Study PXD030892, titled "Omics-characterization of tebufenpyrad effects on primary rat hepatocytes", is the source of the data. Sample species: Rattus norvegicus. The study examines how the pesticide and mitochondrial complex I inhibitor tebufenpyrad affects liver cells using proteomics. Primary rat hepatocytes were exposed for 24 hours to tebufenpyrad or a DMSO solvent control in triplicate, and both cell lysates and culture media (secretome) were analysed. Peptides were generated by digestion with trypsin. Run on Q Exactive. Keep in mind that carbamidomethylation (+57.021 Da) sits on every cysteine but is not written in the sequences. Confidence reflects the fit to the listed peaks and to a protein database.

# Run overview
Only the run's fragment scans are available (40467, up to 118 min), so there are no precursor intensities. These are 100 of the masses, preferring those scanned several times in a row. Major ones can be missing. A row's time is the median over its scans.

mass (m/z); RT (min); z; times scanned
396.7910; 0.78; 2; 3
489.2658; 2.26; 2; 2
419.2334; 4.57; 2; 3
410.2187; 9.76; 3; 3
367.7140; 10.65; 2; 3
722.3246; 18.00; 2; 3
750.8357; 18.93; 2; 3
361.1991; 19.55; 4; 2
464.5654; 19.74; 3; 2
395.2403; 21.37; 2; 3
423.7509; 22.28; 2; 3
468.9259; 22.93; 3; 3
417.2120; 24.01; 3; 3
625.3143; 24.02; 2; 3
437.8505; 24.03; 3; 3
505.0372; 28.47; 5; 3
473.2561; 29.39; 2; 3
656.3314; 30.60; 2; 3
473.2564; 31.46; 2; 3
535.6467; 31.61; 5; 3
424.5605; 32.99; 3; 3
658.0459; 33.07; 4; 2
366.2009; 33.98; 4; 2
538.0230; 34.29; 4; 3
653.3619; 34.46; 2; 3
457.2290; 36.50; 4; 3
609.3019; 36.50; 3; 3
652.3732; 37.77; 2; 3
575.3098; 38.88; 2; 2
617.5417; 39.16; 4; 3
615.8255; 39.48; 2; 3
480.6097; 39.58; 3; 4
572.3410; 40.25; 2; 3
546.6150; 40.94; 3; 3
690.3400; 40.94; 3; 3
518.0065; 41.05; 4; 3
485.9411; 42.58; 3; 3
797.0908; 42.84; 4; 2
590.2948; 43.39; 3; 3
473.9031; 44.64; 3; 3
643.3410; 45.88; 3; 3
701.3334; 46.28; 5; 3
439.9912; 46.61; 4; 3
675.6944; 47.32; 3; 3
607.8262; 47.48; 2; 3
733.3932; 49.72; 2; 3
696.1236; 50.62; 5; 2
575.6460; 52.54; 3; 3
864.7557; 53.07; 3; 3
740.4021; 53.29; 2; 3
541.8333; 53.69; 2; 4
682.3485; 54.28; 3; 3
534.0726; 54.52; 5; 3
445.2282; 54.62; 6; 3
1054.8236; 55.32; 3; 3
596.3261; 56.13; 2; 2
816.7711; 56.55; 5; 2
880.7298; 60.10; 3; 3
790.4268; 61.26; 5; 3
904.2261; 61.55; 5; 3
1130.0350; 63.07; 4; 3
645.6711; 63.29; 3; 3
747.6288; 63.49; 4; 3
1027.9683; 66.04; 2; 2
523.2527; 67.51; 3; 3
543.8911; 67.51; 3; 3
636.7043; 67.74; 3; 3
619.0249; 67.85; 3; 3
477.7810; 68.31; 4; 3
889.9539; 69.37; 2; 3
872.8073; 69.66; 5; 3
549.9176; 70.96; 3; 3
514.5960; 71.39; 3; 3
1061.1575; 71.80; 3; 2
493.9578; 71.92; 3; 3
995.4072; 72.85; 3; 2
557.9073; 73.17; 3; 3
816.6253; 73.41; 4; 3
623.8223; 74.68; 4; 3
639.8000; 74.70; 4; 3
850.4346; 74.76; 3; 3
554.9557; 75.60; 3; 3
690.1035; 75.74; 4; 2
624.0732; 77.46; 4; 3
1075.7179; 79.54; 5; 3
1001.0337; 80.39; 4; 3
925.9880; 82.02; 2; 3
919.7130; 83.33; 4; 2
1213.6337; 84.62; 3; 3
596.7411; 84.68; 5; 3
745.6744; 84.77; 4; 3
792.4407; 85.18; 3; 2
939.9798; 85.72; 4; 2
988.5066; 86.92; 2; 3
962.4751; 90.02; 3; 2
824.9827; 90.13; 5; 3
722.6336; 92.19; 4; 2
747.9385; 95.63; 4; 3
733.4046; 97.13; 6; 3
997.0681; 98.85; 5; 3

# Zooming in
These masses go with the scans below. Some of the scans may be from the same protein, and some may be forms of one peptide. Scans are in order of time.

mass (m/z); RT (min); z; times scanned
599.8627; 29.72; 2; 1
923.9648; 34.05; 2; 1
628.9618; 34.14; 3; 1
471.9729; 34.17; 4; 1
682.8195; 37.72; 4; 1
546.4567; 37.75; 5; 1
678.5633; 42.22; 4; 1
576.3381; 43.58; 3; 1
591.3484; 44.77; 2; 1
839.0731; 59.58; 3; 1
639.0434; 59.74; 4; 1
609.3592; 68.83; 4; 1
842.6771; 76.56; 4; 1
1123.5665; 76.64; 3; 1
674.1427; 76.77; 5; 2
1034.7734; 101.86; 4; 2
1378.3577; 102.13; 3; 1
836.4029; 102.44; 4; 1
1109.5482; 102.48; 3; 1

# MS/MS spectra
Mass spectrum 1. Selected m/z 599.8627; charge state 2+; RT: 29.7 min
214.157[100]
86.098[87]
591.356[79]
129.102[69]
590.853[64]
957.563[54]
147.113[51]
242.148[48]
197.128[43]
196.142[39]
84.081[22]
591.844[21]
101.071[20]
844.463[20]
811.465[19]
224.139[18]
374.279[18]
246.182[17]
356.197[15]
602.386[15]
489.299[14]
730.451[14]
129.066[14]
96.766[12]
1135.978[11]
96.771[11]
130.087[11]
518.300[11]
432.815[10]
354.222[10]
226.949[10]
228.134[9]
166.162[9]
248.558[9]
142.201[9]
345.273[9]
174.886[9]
Peptide matches:
1. QILNQIDKVK (99%)
Matched peaks: 147.113 -> y1; 246.182 -> y2; 374.279 -> y3; 489.299 -> y4; 602.386 -> y5; 730.451 -> y6; 957.563 -> y8; 242.148 -> b2; 129.102 -> y1-18; 130.087 -> y1-17; 224.139 -> b2-18; 518.300 -> b9-17^2; 101.071 -> a1; 214.157 -> a2; 590.853 -> precursor-18^2; 591.356 -> precursor-17^2; 228.134 -> int LN; 84.081 -> Imm-K-17; 86.098 -> Imm-L/I

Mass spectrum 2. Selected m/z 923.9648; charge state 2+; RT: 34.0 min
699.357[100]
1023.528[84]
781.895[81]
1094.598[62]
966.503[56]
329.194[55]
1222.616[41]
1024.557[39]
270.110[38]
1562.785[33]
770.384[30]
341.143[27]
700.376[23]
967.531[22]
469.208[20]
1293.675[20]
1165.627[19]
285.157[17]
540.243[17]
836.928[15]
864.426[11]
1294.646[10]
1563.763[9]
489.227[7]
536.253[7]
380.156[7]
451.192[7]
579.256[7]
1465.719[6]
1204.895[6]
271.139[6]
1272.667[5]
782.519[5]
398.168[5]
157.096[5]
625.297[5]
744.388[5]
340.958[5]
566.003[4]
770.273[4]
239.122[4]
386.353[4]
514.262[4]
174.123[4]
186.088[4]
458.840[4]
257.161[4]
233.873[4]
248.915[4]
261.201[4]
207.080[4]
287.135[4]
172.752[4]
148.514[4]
Peptide matches:
1. VGQPGDAGAAGPVAPLCPGR (99%)
Matched peaks: 329.194 -> y3; 489.227 -> y4; 699.357 -> y6; 770.384 -> y7; 966.503 -> y9; 1023.528 -> y10; 1094.598 -> y11; 1165.627 -> y12; 1222.616 -> y13; 1293.675 -> y14; 1465.719 -> y16; 1562.785 -> y17; 781.895 -> y17^2; 157.096 -> b2; 285.157 -> b3; 625.297 -> b7; 836.928 -> y18-18^2; 536.253 -> b6-18; 257.161 -> a3; 186.088 -> int GQ; 270.110 -> int PGD; 271.139 -> int AGAA; 341.143 -> int PGDA; 398.168 -> int QPGD; 469.208 -> int PGDAGA

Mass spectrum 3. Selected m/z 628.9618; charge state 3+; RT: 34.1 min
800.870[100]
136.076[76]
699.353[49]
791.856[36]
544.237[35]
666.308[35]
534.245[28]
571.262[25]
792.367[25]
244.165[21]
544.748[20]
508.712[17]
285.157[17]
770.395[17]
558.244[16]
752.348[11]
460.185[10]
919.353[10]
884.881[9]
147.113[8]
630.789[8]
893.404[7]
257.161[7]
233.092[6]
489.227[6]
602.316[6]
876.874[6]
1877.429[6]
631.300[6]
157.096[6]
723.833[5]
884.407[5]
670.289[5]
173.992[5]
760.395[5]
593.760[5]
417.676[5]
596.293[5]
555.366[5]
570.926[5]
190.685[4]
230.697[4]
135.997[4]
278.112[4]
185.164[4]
Peptide matches: unidentified

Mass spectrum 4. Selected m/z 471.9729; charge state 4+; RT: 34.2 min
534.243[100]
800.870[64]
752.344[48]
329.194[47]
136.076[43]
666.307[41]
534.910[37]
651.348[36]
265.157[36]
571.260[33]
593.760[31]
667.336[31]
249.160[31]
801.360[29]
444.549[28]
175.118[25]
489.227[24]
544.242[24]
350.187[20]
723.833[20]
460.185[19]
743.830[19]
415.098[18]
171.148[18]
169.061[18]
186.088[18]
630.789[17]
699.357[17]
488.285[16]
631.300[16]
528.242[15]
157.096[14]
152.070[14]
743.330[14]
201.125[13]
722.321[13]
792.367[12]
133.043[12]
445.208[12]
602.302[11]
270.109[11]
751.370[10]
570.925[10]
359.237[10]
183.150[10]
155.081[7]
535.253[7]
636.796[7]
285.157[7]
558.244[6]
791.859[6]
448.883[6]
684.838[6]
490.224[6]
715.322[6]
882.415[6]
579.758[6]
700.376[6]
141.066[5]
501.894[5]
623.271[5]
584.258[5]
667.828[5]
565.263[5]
Peptide matches: no confident match

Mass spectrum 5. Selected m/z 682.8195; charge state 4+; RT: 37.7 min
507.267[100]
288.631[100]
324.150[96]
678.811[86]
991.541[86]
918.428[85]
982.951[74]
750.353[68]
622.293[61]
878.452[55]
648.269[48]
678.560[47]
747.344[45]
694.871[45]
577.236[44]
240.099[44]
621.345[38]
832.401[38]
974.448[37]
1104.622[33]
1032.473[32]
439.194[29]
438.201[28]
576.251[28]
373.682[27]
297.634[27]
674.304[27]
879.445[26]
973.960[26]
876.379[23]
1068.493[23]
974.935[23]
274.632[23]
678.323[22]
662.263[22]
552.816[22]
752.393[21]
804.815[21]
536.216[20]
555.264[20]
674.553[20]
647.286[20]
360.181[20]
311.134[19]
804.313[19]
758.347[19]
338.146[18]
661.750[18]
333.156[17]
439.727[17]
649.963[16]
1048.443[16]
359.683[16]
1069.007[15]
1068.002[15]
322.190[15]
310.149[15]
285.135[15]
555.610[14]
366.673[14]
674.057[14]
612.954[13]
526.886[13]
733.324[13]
Peptide matches:
1. QQAEHAVEGDCDFHILKQDGQFR (99%)
Matched peaks: 322.190 -> y2; 507.267 -> y4; 622.293 -> y5; 750.353 -> y6; 878.452 -> y7; 439.727 -> y7^2; 991.541 -> y8; 1104.622 -> y9; 552.816 -> y9^2; 621.345 -> y10^2; 694.871 -> y11^2; 752.393 -> y12^2; 832.401 -> y13^2; 555.264 -> y13^3; 918.428 -> y15^2; 982.951 -> y16^2; 1032.473 -> y17^2; 1068.002 -> y18^2; 297.634 -> b5^2; 333.156 -> b6^2; 733.324 -> y6-17; 366.673 -> y6-18^2; 973.960 -> y16-18^2; 974.448 -> y16-17^2; 240.099 -> b2-17; 310.149 -> b3-18; 311.134 -> b3-17; 439.194 -> b4-18; 576.251 -> b5-18; 577.236 -> b5-17; 288.631 -> b5-18^2; 647.286 -> b6-18; 648.269 -> b6-17; 324.150 -> b6-18^2; 747.344 -> b7-17; 373.682 -> b7-18^2; 876.379 -> b8-17; 438.201 -> b8-18^2; 1048.443 -> b10-17; 661.750 -> b12-18^2; 804.313 -> b14-17^2; 678.323 -> precursor-18^4; 678.560 -> precursor-17^4; 285.135 -> int FH; 338.146 -> int AEH; 678.811 -> precursor-17^4 13C; 804.815 -> b14-17^2 13C

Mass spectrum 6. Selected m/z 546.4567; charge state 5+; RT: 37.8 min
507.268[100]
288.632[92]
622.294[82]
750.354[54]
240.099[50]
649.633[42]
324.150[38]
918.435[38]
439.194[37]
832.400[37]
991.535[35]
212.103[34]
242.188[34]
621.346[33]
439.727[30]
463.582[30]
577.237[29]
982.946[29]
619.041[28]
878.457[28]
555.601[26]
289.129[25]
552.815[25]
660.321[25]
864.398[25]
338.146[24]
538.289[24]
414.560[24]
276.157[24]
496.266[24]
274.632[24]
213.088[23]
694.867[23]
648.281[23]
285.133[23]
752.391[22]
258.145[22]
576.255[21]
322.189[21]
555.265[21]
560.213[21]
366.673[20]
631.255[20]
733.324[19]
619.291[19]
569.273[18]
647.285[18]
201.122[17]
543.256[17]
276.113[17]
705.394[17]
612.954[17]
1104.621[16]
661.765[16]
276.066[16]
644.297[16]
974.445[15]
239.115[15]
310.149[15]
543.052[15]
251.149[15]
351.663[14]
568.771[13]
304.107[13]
Same neutral mass as scan 5, at another charge and at about the same time. Shared peaks include scan 5's y9^2, y10^2, y11^2, y12^2, y13^2, y13^3, y15^2 and y16^2.
Peptide matches:
1. QQAEHAVEGDCDFHILKQDGQFR (99%)
Matched peaks: 322.189 -> y2; 507.268 -> y4; 622.294 -> y5; 750.354 -> y6; 878.457 -> y7; 439.727 -> y7^2; 991.535 -> y8; 496.266 -> y8^2; 1104.621 -> y9; 552.815 -> y9^2; 621.346 -> y10^2; 414.560 -> y10^3; 694.867 -> y11^2; 463.582 -> y11^3; 752.391 -> y12^2; 832.400 -> y13^2; 555.265 -> y13^3; 918.435 -> y15^2; 982.946 -> y16^2; 733.324 -> y6-17; 366.673 -> y6-18^2; 974.445 -> y16-17^2; 239.115 -> b2-18; 240.099 -> b2-17; 310.149 -> b3-18; 439.194 -> b4-18; 576.255 -> b5-18; 577.237 -> b5-17; 288.632 -> b5-18^2; 647.285 -> b6-18; 648.281 -> b6-17; 324.150 -> b6-18^2; 661.765 -> b12-18^2; 543.052 -> precursor-17^5; 242.188 -> int LK; 251.149 -> int HI; 276.066 -> int DC; 285.133 -> int FH; 338.146 -> int AEH; 543.256 -> precursor-17^5 13C; 555.601 -> y13^3 13C

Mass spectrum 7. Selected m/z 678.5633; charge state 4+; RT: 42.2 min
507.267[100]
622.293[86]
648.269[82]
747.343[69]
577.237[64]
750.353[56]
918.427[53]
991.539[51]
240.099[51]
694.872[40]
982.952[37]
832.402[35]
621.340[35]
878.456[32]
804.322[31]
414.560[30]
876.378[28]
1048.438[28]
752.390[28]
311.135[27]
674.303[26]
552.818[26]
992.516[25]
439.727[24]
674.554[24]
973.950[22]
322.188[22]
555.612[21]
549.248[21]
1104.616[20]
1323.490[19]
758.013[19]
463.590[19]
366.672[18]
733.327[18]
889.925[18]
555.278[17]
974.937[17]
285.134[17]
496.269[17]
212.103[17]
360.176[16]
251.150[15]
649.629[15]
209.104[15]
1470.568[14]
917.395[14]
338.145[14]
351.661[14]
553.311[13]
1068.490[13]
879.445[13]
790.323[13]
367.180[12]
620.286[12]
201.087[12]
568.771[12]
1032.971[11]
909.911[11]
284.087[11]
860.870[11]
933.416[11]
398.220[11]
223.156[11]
Relative to scan 6, the neutral mass is about 17.02 Da lighter. Recurring here: that scan's y10^3, y11^2, y11^3, y12^2, y13^2, y13^3, y15^2 and y16^2.
Peptide matches:
1. (-17.03)-QQAEHAVEGDCDFHILKQDGQFR (99%)
Matched peaks: 322.188 -> y2; 507.267 -> y4; 622.293 -> y5; 750.353 -> y6; 878.456 -> y7; 439.727 -> y7^2; 991.539 -> y8; 496.269 -> y8^2; 1104.616 -> y9; 552.818 -> y9^2; 621.340 -> y10^2; 414.560 -> y10^3; 694.872 -> y11^2; 463.590 -> y11^3; 752.390 -> y12^2; 832.402 -> y13^2; 555.278 -> y13^3; 889.925 -> y14^2; 918.427 -> y15^2; 982.952 -> y16^2; 758.013 -> y19^3; 240.099 -> b2; 311.135 -> b3; 577.237 -> b5; 648.269 -> b6; 747.343 -> b7; 876.378 -> b8; 933.416 -> b9; 1048.438 -> b10; 1323.490 -> b12; 1470.568 -> b13; 804.322 -> b14^2; 860.870 -> b15^2; 917.395 -> b16^2; 733.327 -> y6-17; 366.672 -> y6-18^2; 909.911 -> y15-17^2; 973.950 -> y16-18^2; 212.103 -> a2; 674.303 -> precursor-17^4; 201.087 -> int AE; 209.104 -> int HA; 223.156 -> int HI-28; 251.150 -> int HI; 285.134 -> int FH; 338.145 -> int AEH; 398.220 -> int FHI; 555.612 -> y13^3 13C; 674.554 -> precursor-17^4 13C

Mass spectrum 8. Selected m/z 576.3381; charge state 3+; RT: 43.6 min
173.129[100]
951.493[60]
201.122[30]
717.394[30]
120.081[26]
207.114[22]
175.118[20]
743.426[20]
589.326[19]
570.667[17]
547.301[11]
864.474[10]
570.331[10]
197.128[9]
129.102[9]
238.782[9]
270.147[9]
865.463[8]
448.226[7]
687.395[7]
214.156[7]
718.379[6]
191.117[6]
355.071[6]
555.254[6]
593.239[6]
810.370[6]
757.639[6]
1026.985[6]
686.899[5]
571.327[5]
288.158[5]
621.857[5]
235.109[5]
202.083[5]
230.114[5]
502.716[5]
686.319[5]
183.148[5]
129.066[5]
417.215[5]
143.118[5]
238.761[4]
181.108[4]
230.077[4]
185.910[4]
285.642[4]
Peptide matches:
1. QILNQIDKVKVWSR (90%)
Matched peaks: 175.118 -> y1; 448.226 -> y3; 547.301 -> y4; 686.899 -> y11^2; 743.426 -> y12^2; 214.156 -> a2; 570.331 -> precursor-18^3; 570.667 -> precursor-17^3; 687.395 -> y11^2 13C

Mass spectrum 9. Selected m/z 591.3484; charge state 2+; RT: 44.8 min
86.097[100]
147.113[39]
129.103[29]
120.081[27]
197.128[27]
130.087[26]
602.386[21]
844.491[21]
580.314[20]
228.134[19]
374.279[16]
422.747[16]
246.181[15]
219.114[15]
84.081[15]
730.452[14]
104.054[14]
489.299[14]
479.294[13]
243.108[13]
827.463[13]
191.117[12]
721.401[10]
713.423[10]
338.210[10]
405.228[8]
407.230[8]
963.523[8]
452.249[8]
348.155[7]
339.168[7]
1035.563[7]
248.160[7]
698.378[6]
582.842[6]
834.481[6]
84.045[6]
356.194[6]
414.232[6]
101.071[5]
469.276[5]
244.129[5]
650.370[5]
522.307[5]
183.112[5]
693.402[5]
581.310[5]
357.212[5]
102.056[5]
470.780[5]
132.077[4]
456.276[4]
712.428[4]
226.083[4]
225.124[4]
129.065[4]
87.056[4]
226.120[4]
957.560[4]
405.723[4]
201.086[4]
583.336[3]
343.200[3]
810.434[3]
Relative to scan 1, this peptide measures about 17.03 Da lighter. Shared peaks include that scan's y1, y2, y3, y4, y5, y6 and y8. Shifted by that mass: that scan's b2 to 225.124.
Peptide matches:
1. (-17.03)-QILNQIDKVK (99%)
Matched peaks: 147.113 -> y1; 246.181 -> y2; 374.279 -> y3; 489.299 -> y4; 602.386 -> y5; 730.452 -> y6; 844.491 -> y7; 422.747 -> y7^2; 957.560 -> y8; 479.294 -> y8^2; 225.124 -> b2; 338.210 -> b3; 452.249 -> b4; 580.314 -> b5; 693.402 -> b6; 1035.563 -> b9; 129.103 -> y1-18; 130.087 -> y1-17; 712.428 -> y6-18; 713.423 -> y6-17; 357.212 -> y6-17^2; 827.463 -> y7-17; 414.232 -> y7-17^2; 470.780 -> y8-17^2; 84.045 -> a1; 197.128 -> a2; 582.842 -> precursor-17^2; 228.134 -> int LN; 243.108 -> int NQ; 244.129 -> int DK; 343.200 -> int DKV; 356.194 -> int LNQ; 469.276 -> int ILNQ; 84.081 -> Imm-K-17; 86.097 -> Imm-L/I; 87.056 -> Imm-N; 101.071 -> Imm-Q

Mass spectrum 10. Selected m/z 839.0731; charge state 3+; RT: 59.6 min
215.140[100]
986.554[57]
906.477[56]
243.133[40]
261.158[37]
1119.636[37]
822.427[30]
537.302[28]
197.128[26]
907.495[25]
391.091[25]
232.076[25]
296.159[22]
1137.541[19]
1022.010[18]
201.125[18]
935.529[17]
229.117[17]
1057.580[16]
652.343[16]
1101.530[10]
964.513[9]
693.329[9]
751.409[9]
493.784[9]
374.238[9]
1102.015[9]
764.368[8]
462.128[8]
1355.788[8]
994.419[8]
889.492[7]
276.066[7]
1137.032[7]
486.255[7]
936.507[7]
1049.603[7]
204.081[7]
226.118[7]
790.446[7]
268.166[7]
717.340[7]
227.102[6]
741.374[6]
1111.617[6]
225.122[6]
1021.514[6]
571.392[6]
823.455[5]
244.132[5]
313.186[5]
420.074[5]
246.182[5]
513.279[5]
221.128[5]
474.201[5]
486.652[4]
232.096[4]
Peptide matches:
1. ELACDDPETEHVALIAVDYLNK (99%)
Matched peaks: 261.158 -> y2; 374.238 -> y3; 537.302 -> y4; 652.343 -> y5; 751.409 -> y6; 822.427 -> y7; 935.529 -> y8; 1119.636 -> y10; 1355.788 -> y12; 906.477 -> y16^2; 1021.514 -> y18^2; 1101.530 -> y19^2; 1137.032 -> y20^2; 243.133 -> b2; 474.201 -> b4; 244.132 -> y2-17; 225.122 -> b2-18; 296.159 -> b3-18; 215.140 -> a2; 204.081 -> int AC-28; 227.102 -> int PE; 232.076 -> int AC; 276.066 -> int CD; 391.091 -> int CDD; 462.128 -> int ACDD; 1137.541 -> y20^2 13C

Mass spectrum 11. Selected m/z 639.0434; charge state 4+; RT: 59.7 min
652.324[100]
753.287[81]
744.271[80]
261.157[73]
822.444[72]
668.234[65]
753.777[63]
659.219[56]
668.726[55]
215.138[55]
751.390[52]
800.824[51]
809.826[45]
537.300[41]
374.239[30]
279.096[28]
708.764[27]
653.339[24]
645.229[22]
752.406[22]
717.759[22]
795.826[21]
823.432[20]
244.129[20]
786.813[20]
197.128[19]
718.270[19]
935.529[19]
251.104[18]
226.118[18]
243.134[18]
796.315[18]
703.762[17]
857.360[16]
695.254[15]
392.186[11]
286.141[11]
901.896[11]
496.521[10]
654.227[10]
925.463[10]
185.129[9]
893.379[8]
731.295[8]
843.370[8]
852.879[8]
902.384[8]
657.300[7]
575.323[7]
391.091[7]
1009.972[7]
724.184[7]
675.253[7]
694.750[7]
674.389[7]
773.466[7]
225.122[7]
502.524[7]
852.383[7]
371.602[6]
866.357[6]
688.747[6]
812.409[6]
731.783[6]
Compared with scan 10, this peptide measures about 37.95 Da heavier. Recurring here: scan 10's b2, y2, y3, y4, y7 and y8. Shifted by that mass, divided by the ion's charge: that scan's y16^2 to 925.463.
Peptide matches:
1. ELACDDPETEHVALIAVDYLNK and a calcium ion in place of two protons (+37.947 Da), position not fixed by the fragments (90%)
Matched peaks: 261.157 -> y2; 374.239 -> y3; 537.300 -> y4; 652.324 -> y5; 751.390 -> y6; 822.444 -> y7; 935.529 -> y8; 812.409 -> y14^2; 925.463 -> y16^2; 243.134 -> b2; 668.234 -> b11^2; 717.759 -> b12^2; 753.287 -> b13^2; 809.826 -> b14^2; 866.357 -> b15^2; 901.896 -> b16^2; 244.129 -> y2-17; 225.122 -> b2-18; 659.219 -> b11-18^2; 708.764 -> b12-18^2; 744.271 -> b13-18^2; 800.824 -> b14-18^2; 857.360 -> b15-18^2; 215.138 -> a2; 185.129 -> int LA; 286.141 -> int AVD; 391.091 -> int CDD; 392.186 -> int DYL

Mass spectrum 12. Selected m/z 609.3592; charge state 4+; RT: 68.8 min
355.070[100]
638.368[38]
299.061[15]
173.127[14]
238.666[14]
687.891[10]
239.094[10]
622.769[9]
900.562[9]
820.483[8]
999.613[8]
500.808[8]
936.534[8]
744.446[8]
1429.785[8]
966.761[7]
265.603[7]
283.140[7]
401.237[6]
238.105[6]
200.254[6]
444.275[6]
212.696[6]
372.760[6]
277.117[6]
Peptide matches:
1. GAPPKIPGGATLVFEVELLKIER (60%)
2. another sequence or form (40%)
Matched peaks: 900.562 -> y7; 999.613 -> y8; 638.368 -> y10^2; 687.891 -> y11^2; 744.446 -> y12^2; 936.534 -> b19-18^2; 283.140 -> int PGGA

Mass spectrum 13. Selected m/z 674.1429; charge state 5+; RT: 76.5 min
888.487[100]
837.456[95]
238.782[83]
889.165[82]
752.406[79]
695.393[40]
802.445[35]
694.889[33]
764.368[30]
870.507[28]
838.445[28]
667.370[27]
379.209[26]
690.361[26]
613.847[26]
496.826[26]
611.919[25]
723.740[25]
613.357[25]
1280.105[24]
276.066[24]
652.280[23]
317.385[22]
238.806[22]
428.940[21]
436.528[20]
Peptide matches:
1. ELACDDPETEHVALIAVDYLNKHLLQGFR (90%)
Matched peaks: 379.209 -> y3; 870.507 -> y7; 613.357 -> y10^2; 694.889 -> y11^2; 752.406 -> y12^2; 837.456 -> y14^2; 888.487 -> y23^3; 695.393 -> y11^2 13C

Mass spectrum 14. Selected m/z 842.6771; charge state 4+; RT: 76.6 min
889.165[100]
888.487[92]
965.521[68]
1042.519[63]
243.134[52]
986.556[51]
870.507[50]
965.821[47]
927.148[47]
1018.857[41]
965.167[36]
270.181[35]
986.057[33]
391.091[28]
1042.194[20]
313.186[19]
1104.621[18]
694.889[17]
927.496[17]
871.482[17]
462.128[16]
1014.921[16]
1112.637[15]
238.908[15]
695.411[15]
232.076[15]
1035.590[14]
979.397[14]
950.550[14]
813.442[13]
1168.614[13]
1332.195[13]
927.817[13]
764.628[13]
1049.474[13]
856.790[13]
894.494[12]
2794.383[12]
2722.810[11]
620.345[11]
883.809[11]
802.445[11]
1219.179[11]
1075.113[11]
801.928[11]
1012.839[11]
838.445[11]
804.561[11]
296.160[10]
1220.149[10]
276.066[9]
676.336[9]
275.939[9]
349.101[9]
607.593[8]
Peptide matches:
1. ELACDDPETEHVALIAVDYLNKHLLQGFR via the M+1 peak (90%)
Matched peaks: 620.345 -> y5; 870.507 -> y7; 1112.637 -> y9; 694.889 -> y11^2; 801.928 -> y13^2; 950.550 -> y16^2; 986.057 -> y17^2; 1035.590 -> y18^2; 1219.179 -> y21^2; 1332.195 -> y23^2; 888.487 -> y23^3; 965.167 -> y25^3; 1042.194 -> y27^3; 243.134 -> b2; 296.160 -> b3-18; 391.091 -> int CDD; 462.128 -> int ACDD; 986.556 -> y17^2 13C

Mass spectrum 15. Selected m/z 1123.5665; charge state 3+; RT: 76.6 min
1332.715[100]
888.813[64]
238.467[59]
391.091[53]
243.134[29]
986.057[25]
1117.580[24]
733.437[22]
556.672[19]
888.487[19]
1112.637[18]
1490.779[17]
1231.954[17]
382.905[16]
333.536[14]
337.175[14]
Peptide matches:
1. ELACDDPETEHVALIAVDYLNKHLLQGFR via the M+2 peak (55%)
2. another sequence or form (45%)
Matched peaks: 733.437 -> y6; 1112.637 -> y9; 986.057 -> y17^2; 243.134 -> b2

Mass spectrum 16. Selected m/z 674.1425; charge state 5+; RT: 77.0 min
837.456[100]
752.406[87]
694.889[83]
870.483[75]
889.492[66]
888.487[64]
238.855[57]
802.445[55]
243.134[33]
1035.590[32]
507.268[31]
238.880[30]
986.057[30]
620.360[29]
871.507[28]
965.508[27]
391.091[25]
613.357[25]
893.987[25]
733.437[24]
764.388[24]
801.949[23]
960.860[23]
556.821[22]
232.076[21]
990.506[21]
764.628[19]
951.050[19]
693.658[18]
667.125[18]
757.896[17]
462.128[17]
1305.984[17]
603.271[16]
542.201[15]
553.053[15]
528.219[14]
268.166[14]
Same precursor as scan 13. Recurring here: scan 13's y10^2, y11^2, y12^2, y14^2 and y23^3.
Peptide matches:
1. ELACDDPETEHVALIAVDYLNKHLLQGFR (99%)
Matched peaks: 507.268 -> y4; 620.360 -> y5; 733.437 -> y6; 870.483 -> y7; 556.821 -> y9^2; 613.357 -> y10^2; 694.889 -> y11^2; 752.406 -> y12^2; 801.949 -> y13^2; 837.456 -> y14^2; 893.987 -> y15^2; 986.057 -> y17^2; 1035.590 -> y18^2; 888.487 -> y23^3; 243.134 -> b2; 232.076 -> int AC; 391.091 -> int CDD; 462.128 -> int ACDD

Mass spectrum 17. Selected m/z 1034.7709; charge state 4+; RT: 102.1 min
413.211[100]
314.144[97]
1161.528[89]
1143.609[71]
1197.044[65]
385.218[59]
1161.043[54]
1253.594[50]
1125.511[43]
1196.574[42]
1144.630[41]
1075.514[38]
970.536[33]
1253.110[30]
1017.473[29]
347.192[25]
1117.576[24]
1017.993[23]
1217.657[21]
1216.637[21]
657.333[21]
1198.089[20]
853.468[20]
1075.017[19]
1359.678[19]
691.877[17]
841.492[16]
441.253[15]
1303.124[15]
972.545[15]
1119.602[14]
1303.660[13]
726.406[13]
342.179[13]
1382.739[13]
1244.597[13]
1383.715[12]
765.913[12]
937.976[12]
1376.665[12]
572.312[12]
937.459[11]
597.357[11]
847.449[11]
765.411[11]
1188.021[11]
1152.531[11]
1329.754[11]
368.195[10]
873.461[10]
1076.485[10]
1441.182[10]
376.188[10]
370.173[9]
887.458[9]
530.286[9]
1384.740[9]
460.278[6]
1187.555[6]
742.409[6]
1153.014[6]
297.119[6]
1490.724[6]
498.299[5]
Peptide matches:
1. AQNVPFPVSTLVEFVIAATDCTGQEVTDPAKCNLLAEK via the M+3 peak (60%)
2. AQNVPFPVSTLVEFVIAATDCTGQ(+0.98)EVTDPAKCNLLAEK via the M+2 peak (30%)
Matched peaks for the first candidate: 347.192 -> y3; 460.278 -> y4; 847.449 -> y7; 1143.609 -> y10; 572.312 -> y10^2; 1359.678 -> y12; 937.459 -> y17^2; 1017.473 -> y18^2; 1075.017 -> y19^2; 1125.511 -> y20^2; 1161.043 -> y21^2; 1196.574 -> y22^2; 1253.110 -> y23^2; 314.144 -> b3; 413.211 -> b4; 657.333 -> b6; 853.468 -> b8; 1382.739 -> b13; 1152.531 -> y21-17^2; 1187.555 -> y22-18^2; 1244.597 -> y23-17^2; 297.119 -> b3-17; 385.218 -> a4; 342.179 -> int QNV; 376.188 -> int VEF; 597.357 -> int PVSTLV; 1075.514 -> y19^2 13C

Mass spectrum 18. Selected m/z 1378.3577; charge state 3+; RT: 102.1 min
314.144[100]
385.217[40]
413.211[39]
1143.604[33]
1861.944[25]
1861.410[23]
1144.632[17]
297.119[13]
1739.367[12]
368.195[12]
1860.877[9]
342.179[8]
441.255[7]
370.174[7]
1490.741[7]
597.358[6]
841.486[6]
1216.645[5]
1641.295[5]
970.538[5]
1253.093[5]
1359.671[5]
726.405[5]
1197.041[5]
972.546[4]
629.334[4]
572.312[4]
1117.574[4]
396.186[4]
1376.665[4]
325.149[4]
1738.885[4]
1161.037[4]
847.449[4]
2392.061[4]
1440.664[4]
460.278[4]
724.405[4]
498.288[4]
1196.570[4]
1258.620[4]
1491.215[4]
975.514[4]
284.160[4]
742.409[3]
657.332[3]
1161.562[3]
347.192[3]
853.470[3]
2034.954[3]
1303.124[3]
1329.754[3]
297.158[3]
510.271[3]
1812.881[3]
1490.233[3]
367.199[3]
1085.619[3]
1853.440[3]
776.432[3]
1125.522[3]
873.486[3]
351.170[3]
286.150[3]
Peptide matches:
1. AQNVPFPVSTLVEFVIAATDCTGQEVTDPAKCNLLAEK (90%)
Matched peaks: 347.192 -> y3; 460.278 -> y4; 847.449 -> y7; 975.514 -> y8; 1143.604 -> y10; 572.312 -> y10^2; 1359.671 -> y12; 1125.522 -> y20^2; 1161.037 -> y21^2; 1196.570 -> y22^2; 1253.093 -> y23^2; 1440.664 -> y26^2; 1490.233 -> y27^2; 1738.885 -> y32^2; 314.144 -> b3; 413.211 -> b4; 510.271 -> b5; 657.332 -> b6; 853.470 -> b8; 297.119 -> b3-17; 396.186 -> b4-17; 286.150 -> a3; 385.217 -> a4; 629.334 -> a6; 284.160 -> int PVS; 342.179 -> int PFP; 498.288 -> int PVSTL; 597.358 -> int PVSTLV; 1490.741 -> y27^2 13C

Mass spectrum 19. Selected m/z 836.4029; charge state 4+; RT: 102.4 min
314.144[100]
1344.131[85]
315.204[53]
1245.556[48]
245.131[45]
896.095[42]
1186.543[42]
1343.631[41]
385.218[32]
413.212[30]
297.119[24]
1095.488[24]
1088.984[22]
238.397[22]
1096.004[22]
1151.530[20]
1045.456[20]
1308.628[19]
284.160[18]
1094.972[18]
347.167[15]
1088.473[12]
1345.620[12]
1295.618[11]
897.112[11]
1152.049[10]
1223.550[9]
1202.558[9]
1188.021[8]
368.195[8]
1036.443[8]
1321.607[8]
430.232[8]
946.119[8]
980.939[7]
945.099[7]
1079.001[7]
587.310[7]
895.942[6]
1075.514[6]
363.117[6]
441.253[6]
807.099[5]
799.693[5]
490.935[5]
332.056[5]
Peptide matches:
1. AQNVPFPVSTLVEFVIAATDCTGQEVTDPAK, carrying a calcium ion in place of two protons (+37.947 Da) at an undetermined site (40%)
2. another sequence or form (60%)
Matched peaks: 315.204 -> y3; 430.232 -> y4; 980.939 -> y18^2; 1045.456 -> y19^2; 1094.972 -> y20^2; 1151.530 -> y21^2; 1245.556 -> y23^2; 1343.631 -> y25^2; 314.144 -> b3; 413.212 -> b4; 1036.443 -> y19-18^2; 297.119 -> b3-17; 385.218 -> a4; 284.160 -> int PVS; 1344.131 -> y25^2 13C

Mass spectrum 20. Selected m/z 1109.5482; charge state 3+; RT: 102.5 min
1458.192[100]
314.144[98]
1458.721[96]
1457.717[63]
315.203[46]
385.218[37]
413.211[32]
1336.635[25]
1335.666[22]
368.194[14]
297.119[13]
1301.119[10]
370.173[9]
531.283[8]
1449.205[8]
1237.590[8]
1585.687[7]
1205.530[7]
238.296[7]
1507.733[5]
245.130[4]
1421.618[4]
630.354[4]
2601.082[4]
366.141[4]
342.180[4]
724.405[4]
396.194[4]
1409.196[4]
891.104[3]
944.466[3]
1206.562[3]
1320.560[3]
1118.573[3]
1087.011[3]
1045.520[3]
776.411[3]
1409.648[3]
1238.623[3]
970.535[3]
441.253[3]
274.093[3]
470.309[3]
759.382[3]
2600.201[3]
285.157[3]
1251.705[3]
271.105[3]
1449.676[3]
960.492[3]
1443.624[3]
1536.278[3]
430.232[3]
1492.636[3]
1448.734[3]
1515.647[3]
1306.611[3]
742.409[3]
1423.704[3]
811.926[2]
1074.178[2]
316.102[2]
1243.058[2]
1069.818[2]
Relative to scan 18, this peptide measures about 806.43 Da lighter. Shared peaks include that scan's b3 and b4. Shifted by that mass, divided by the ion's charge: scan 18's y27^2 to 1087.011 (y20^2 here), y32^2 to 1335.666 (y25^2 here).
Peptide matches:
1. AQNVPFPVSTLVEFVIAATDCTGQEVTDPAK plus a sodium ion in place of a proton (+21.982 Da), site not determined (90%)
Matched peaks: 315.203 -> y3; 430.232 -> y4; 531.283 -> y5; 630.354 -> y6; 759.382 -> y7; 944.466 -> y9; 1045.520 -> y10; 1205.530 -> y11; 1320.560 -> y12; 1421.618 -> y13; 1492.636 -> y14; 1087.011 -> y20^2; 1237.590 -> y23^2; 1335.666 -> y25^2; 1409.196 -> y26^2; 1457.717 -> y27^2; 314.144 -> b3; 413.211 -> b4; 1448.734 -> y27-18^2; 1449.205 -> y27-17^2; 297.119 -> b3-17; 396.194 -> b4-17; 385.218 -> a4; 245.130 -> int PF; 342.180 -> int QNV; 441.253 -> int VPFP

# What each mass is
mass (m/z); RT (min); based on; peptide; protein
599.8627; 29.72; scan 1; QILNQIDKVK; Ahsg
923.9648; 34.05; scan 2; VGQPGDAGAAGPVAPLCPGR; Ahsg
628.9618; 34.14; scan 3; unknown; -
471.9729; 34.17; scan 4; unknown; -
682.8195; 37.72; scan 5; QQAEHAVEGDCDFHILKQDGQFR; Ahsg
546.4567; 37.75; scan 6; QQAEHAVEGDCDFHILKQDGQFR; Ahsg
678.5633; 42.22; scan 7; (-17.03)-QQAEHAVEGDCDFHILKQDGQFR; Ahsg
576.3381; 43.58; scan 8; QILNQIDKVKVWSR; Ahsg
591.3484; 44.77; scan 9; (-17.03)-QILNQIDKVK; Ahsg
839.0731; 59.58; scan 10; ELACDDPETEHVALIAVDYLNK; Ahsg
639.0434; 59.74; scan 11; ELACDDPETEHVALIAVDYLNK and a calcium ion in place of two protons (+37.947 Da), position not fixed by the fragments; Ahsg
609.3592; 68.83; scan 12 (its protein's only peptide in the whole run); GAPPKIPGGATLVFEVELLKIER (uncertain); Fkbp2, if the peptide is right (rests on one peptide)
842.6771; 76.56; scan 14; ELACDDPETEHVALIAVDYLNKHLLQGFR via the M+1 peak; Ahsg
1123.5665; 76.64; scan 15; ELACDDPETEHVALIAVDYLNKHLLQGFR via the M+2 peak (uncertain); Ahsg, if the peptide is right
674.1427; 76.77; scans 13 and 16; ELACDDPETEHVALIAVDYLNKHLLQGFR; Ahsg
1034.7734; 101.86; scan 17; AQNVPFPVSTLVEFVIAATDCTGQEVTDPAKCNLLAEK via the M+3 peak (uncertain); Ahsg
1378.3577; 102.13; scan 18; AQNVPFPVSTLVEFVIAATDCTGQEVTDPAKCNLLAEK; Ahsg
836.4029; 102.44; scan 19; AQNVPFPVSTLVEFVIAATDCTGQEVTDPAK, carrying a calcium ion in place of two protons (+37.947 Da) at an undetermined site (only a guess); Ahsg, if the peptide is right
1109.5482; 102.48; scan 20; AQNVPFPVSTLVEFVIAATDCTGQEVTDPAK and a sodium ion in place of a proton (+21.982 Da), position not fixed by the fragments; Ahsg

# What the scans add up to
- Scans 1, 2, 5, 6, 7, 8, 9, 10, 11, 13, 14, 16, 17, 18 and 20: 8 peptides of Alpha-2-HS-glycoprotein (Ahsg, P24090). These scans cover residues 29-71, 104-126, 188-225 and 327-346 of its 352 residues. Scans 15 and 19 may belong here too.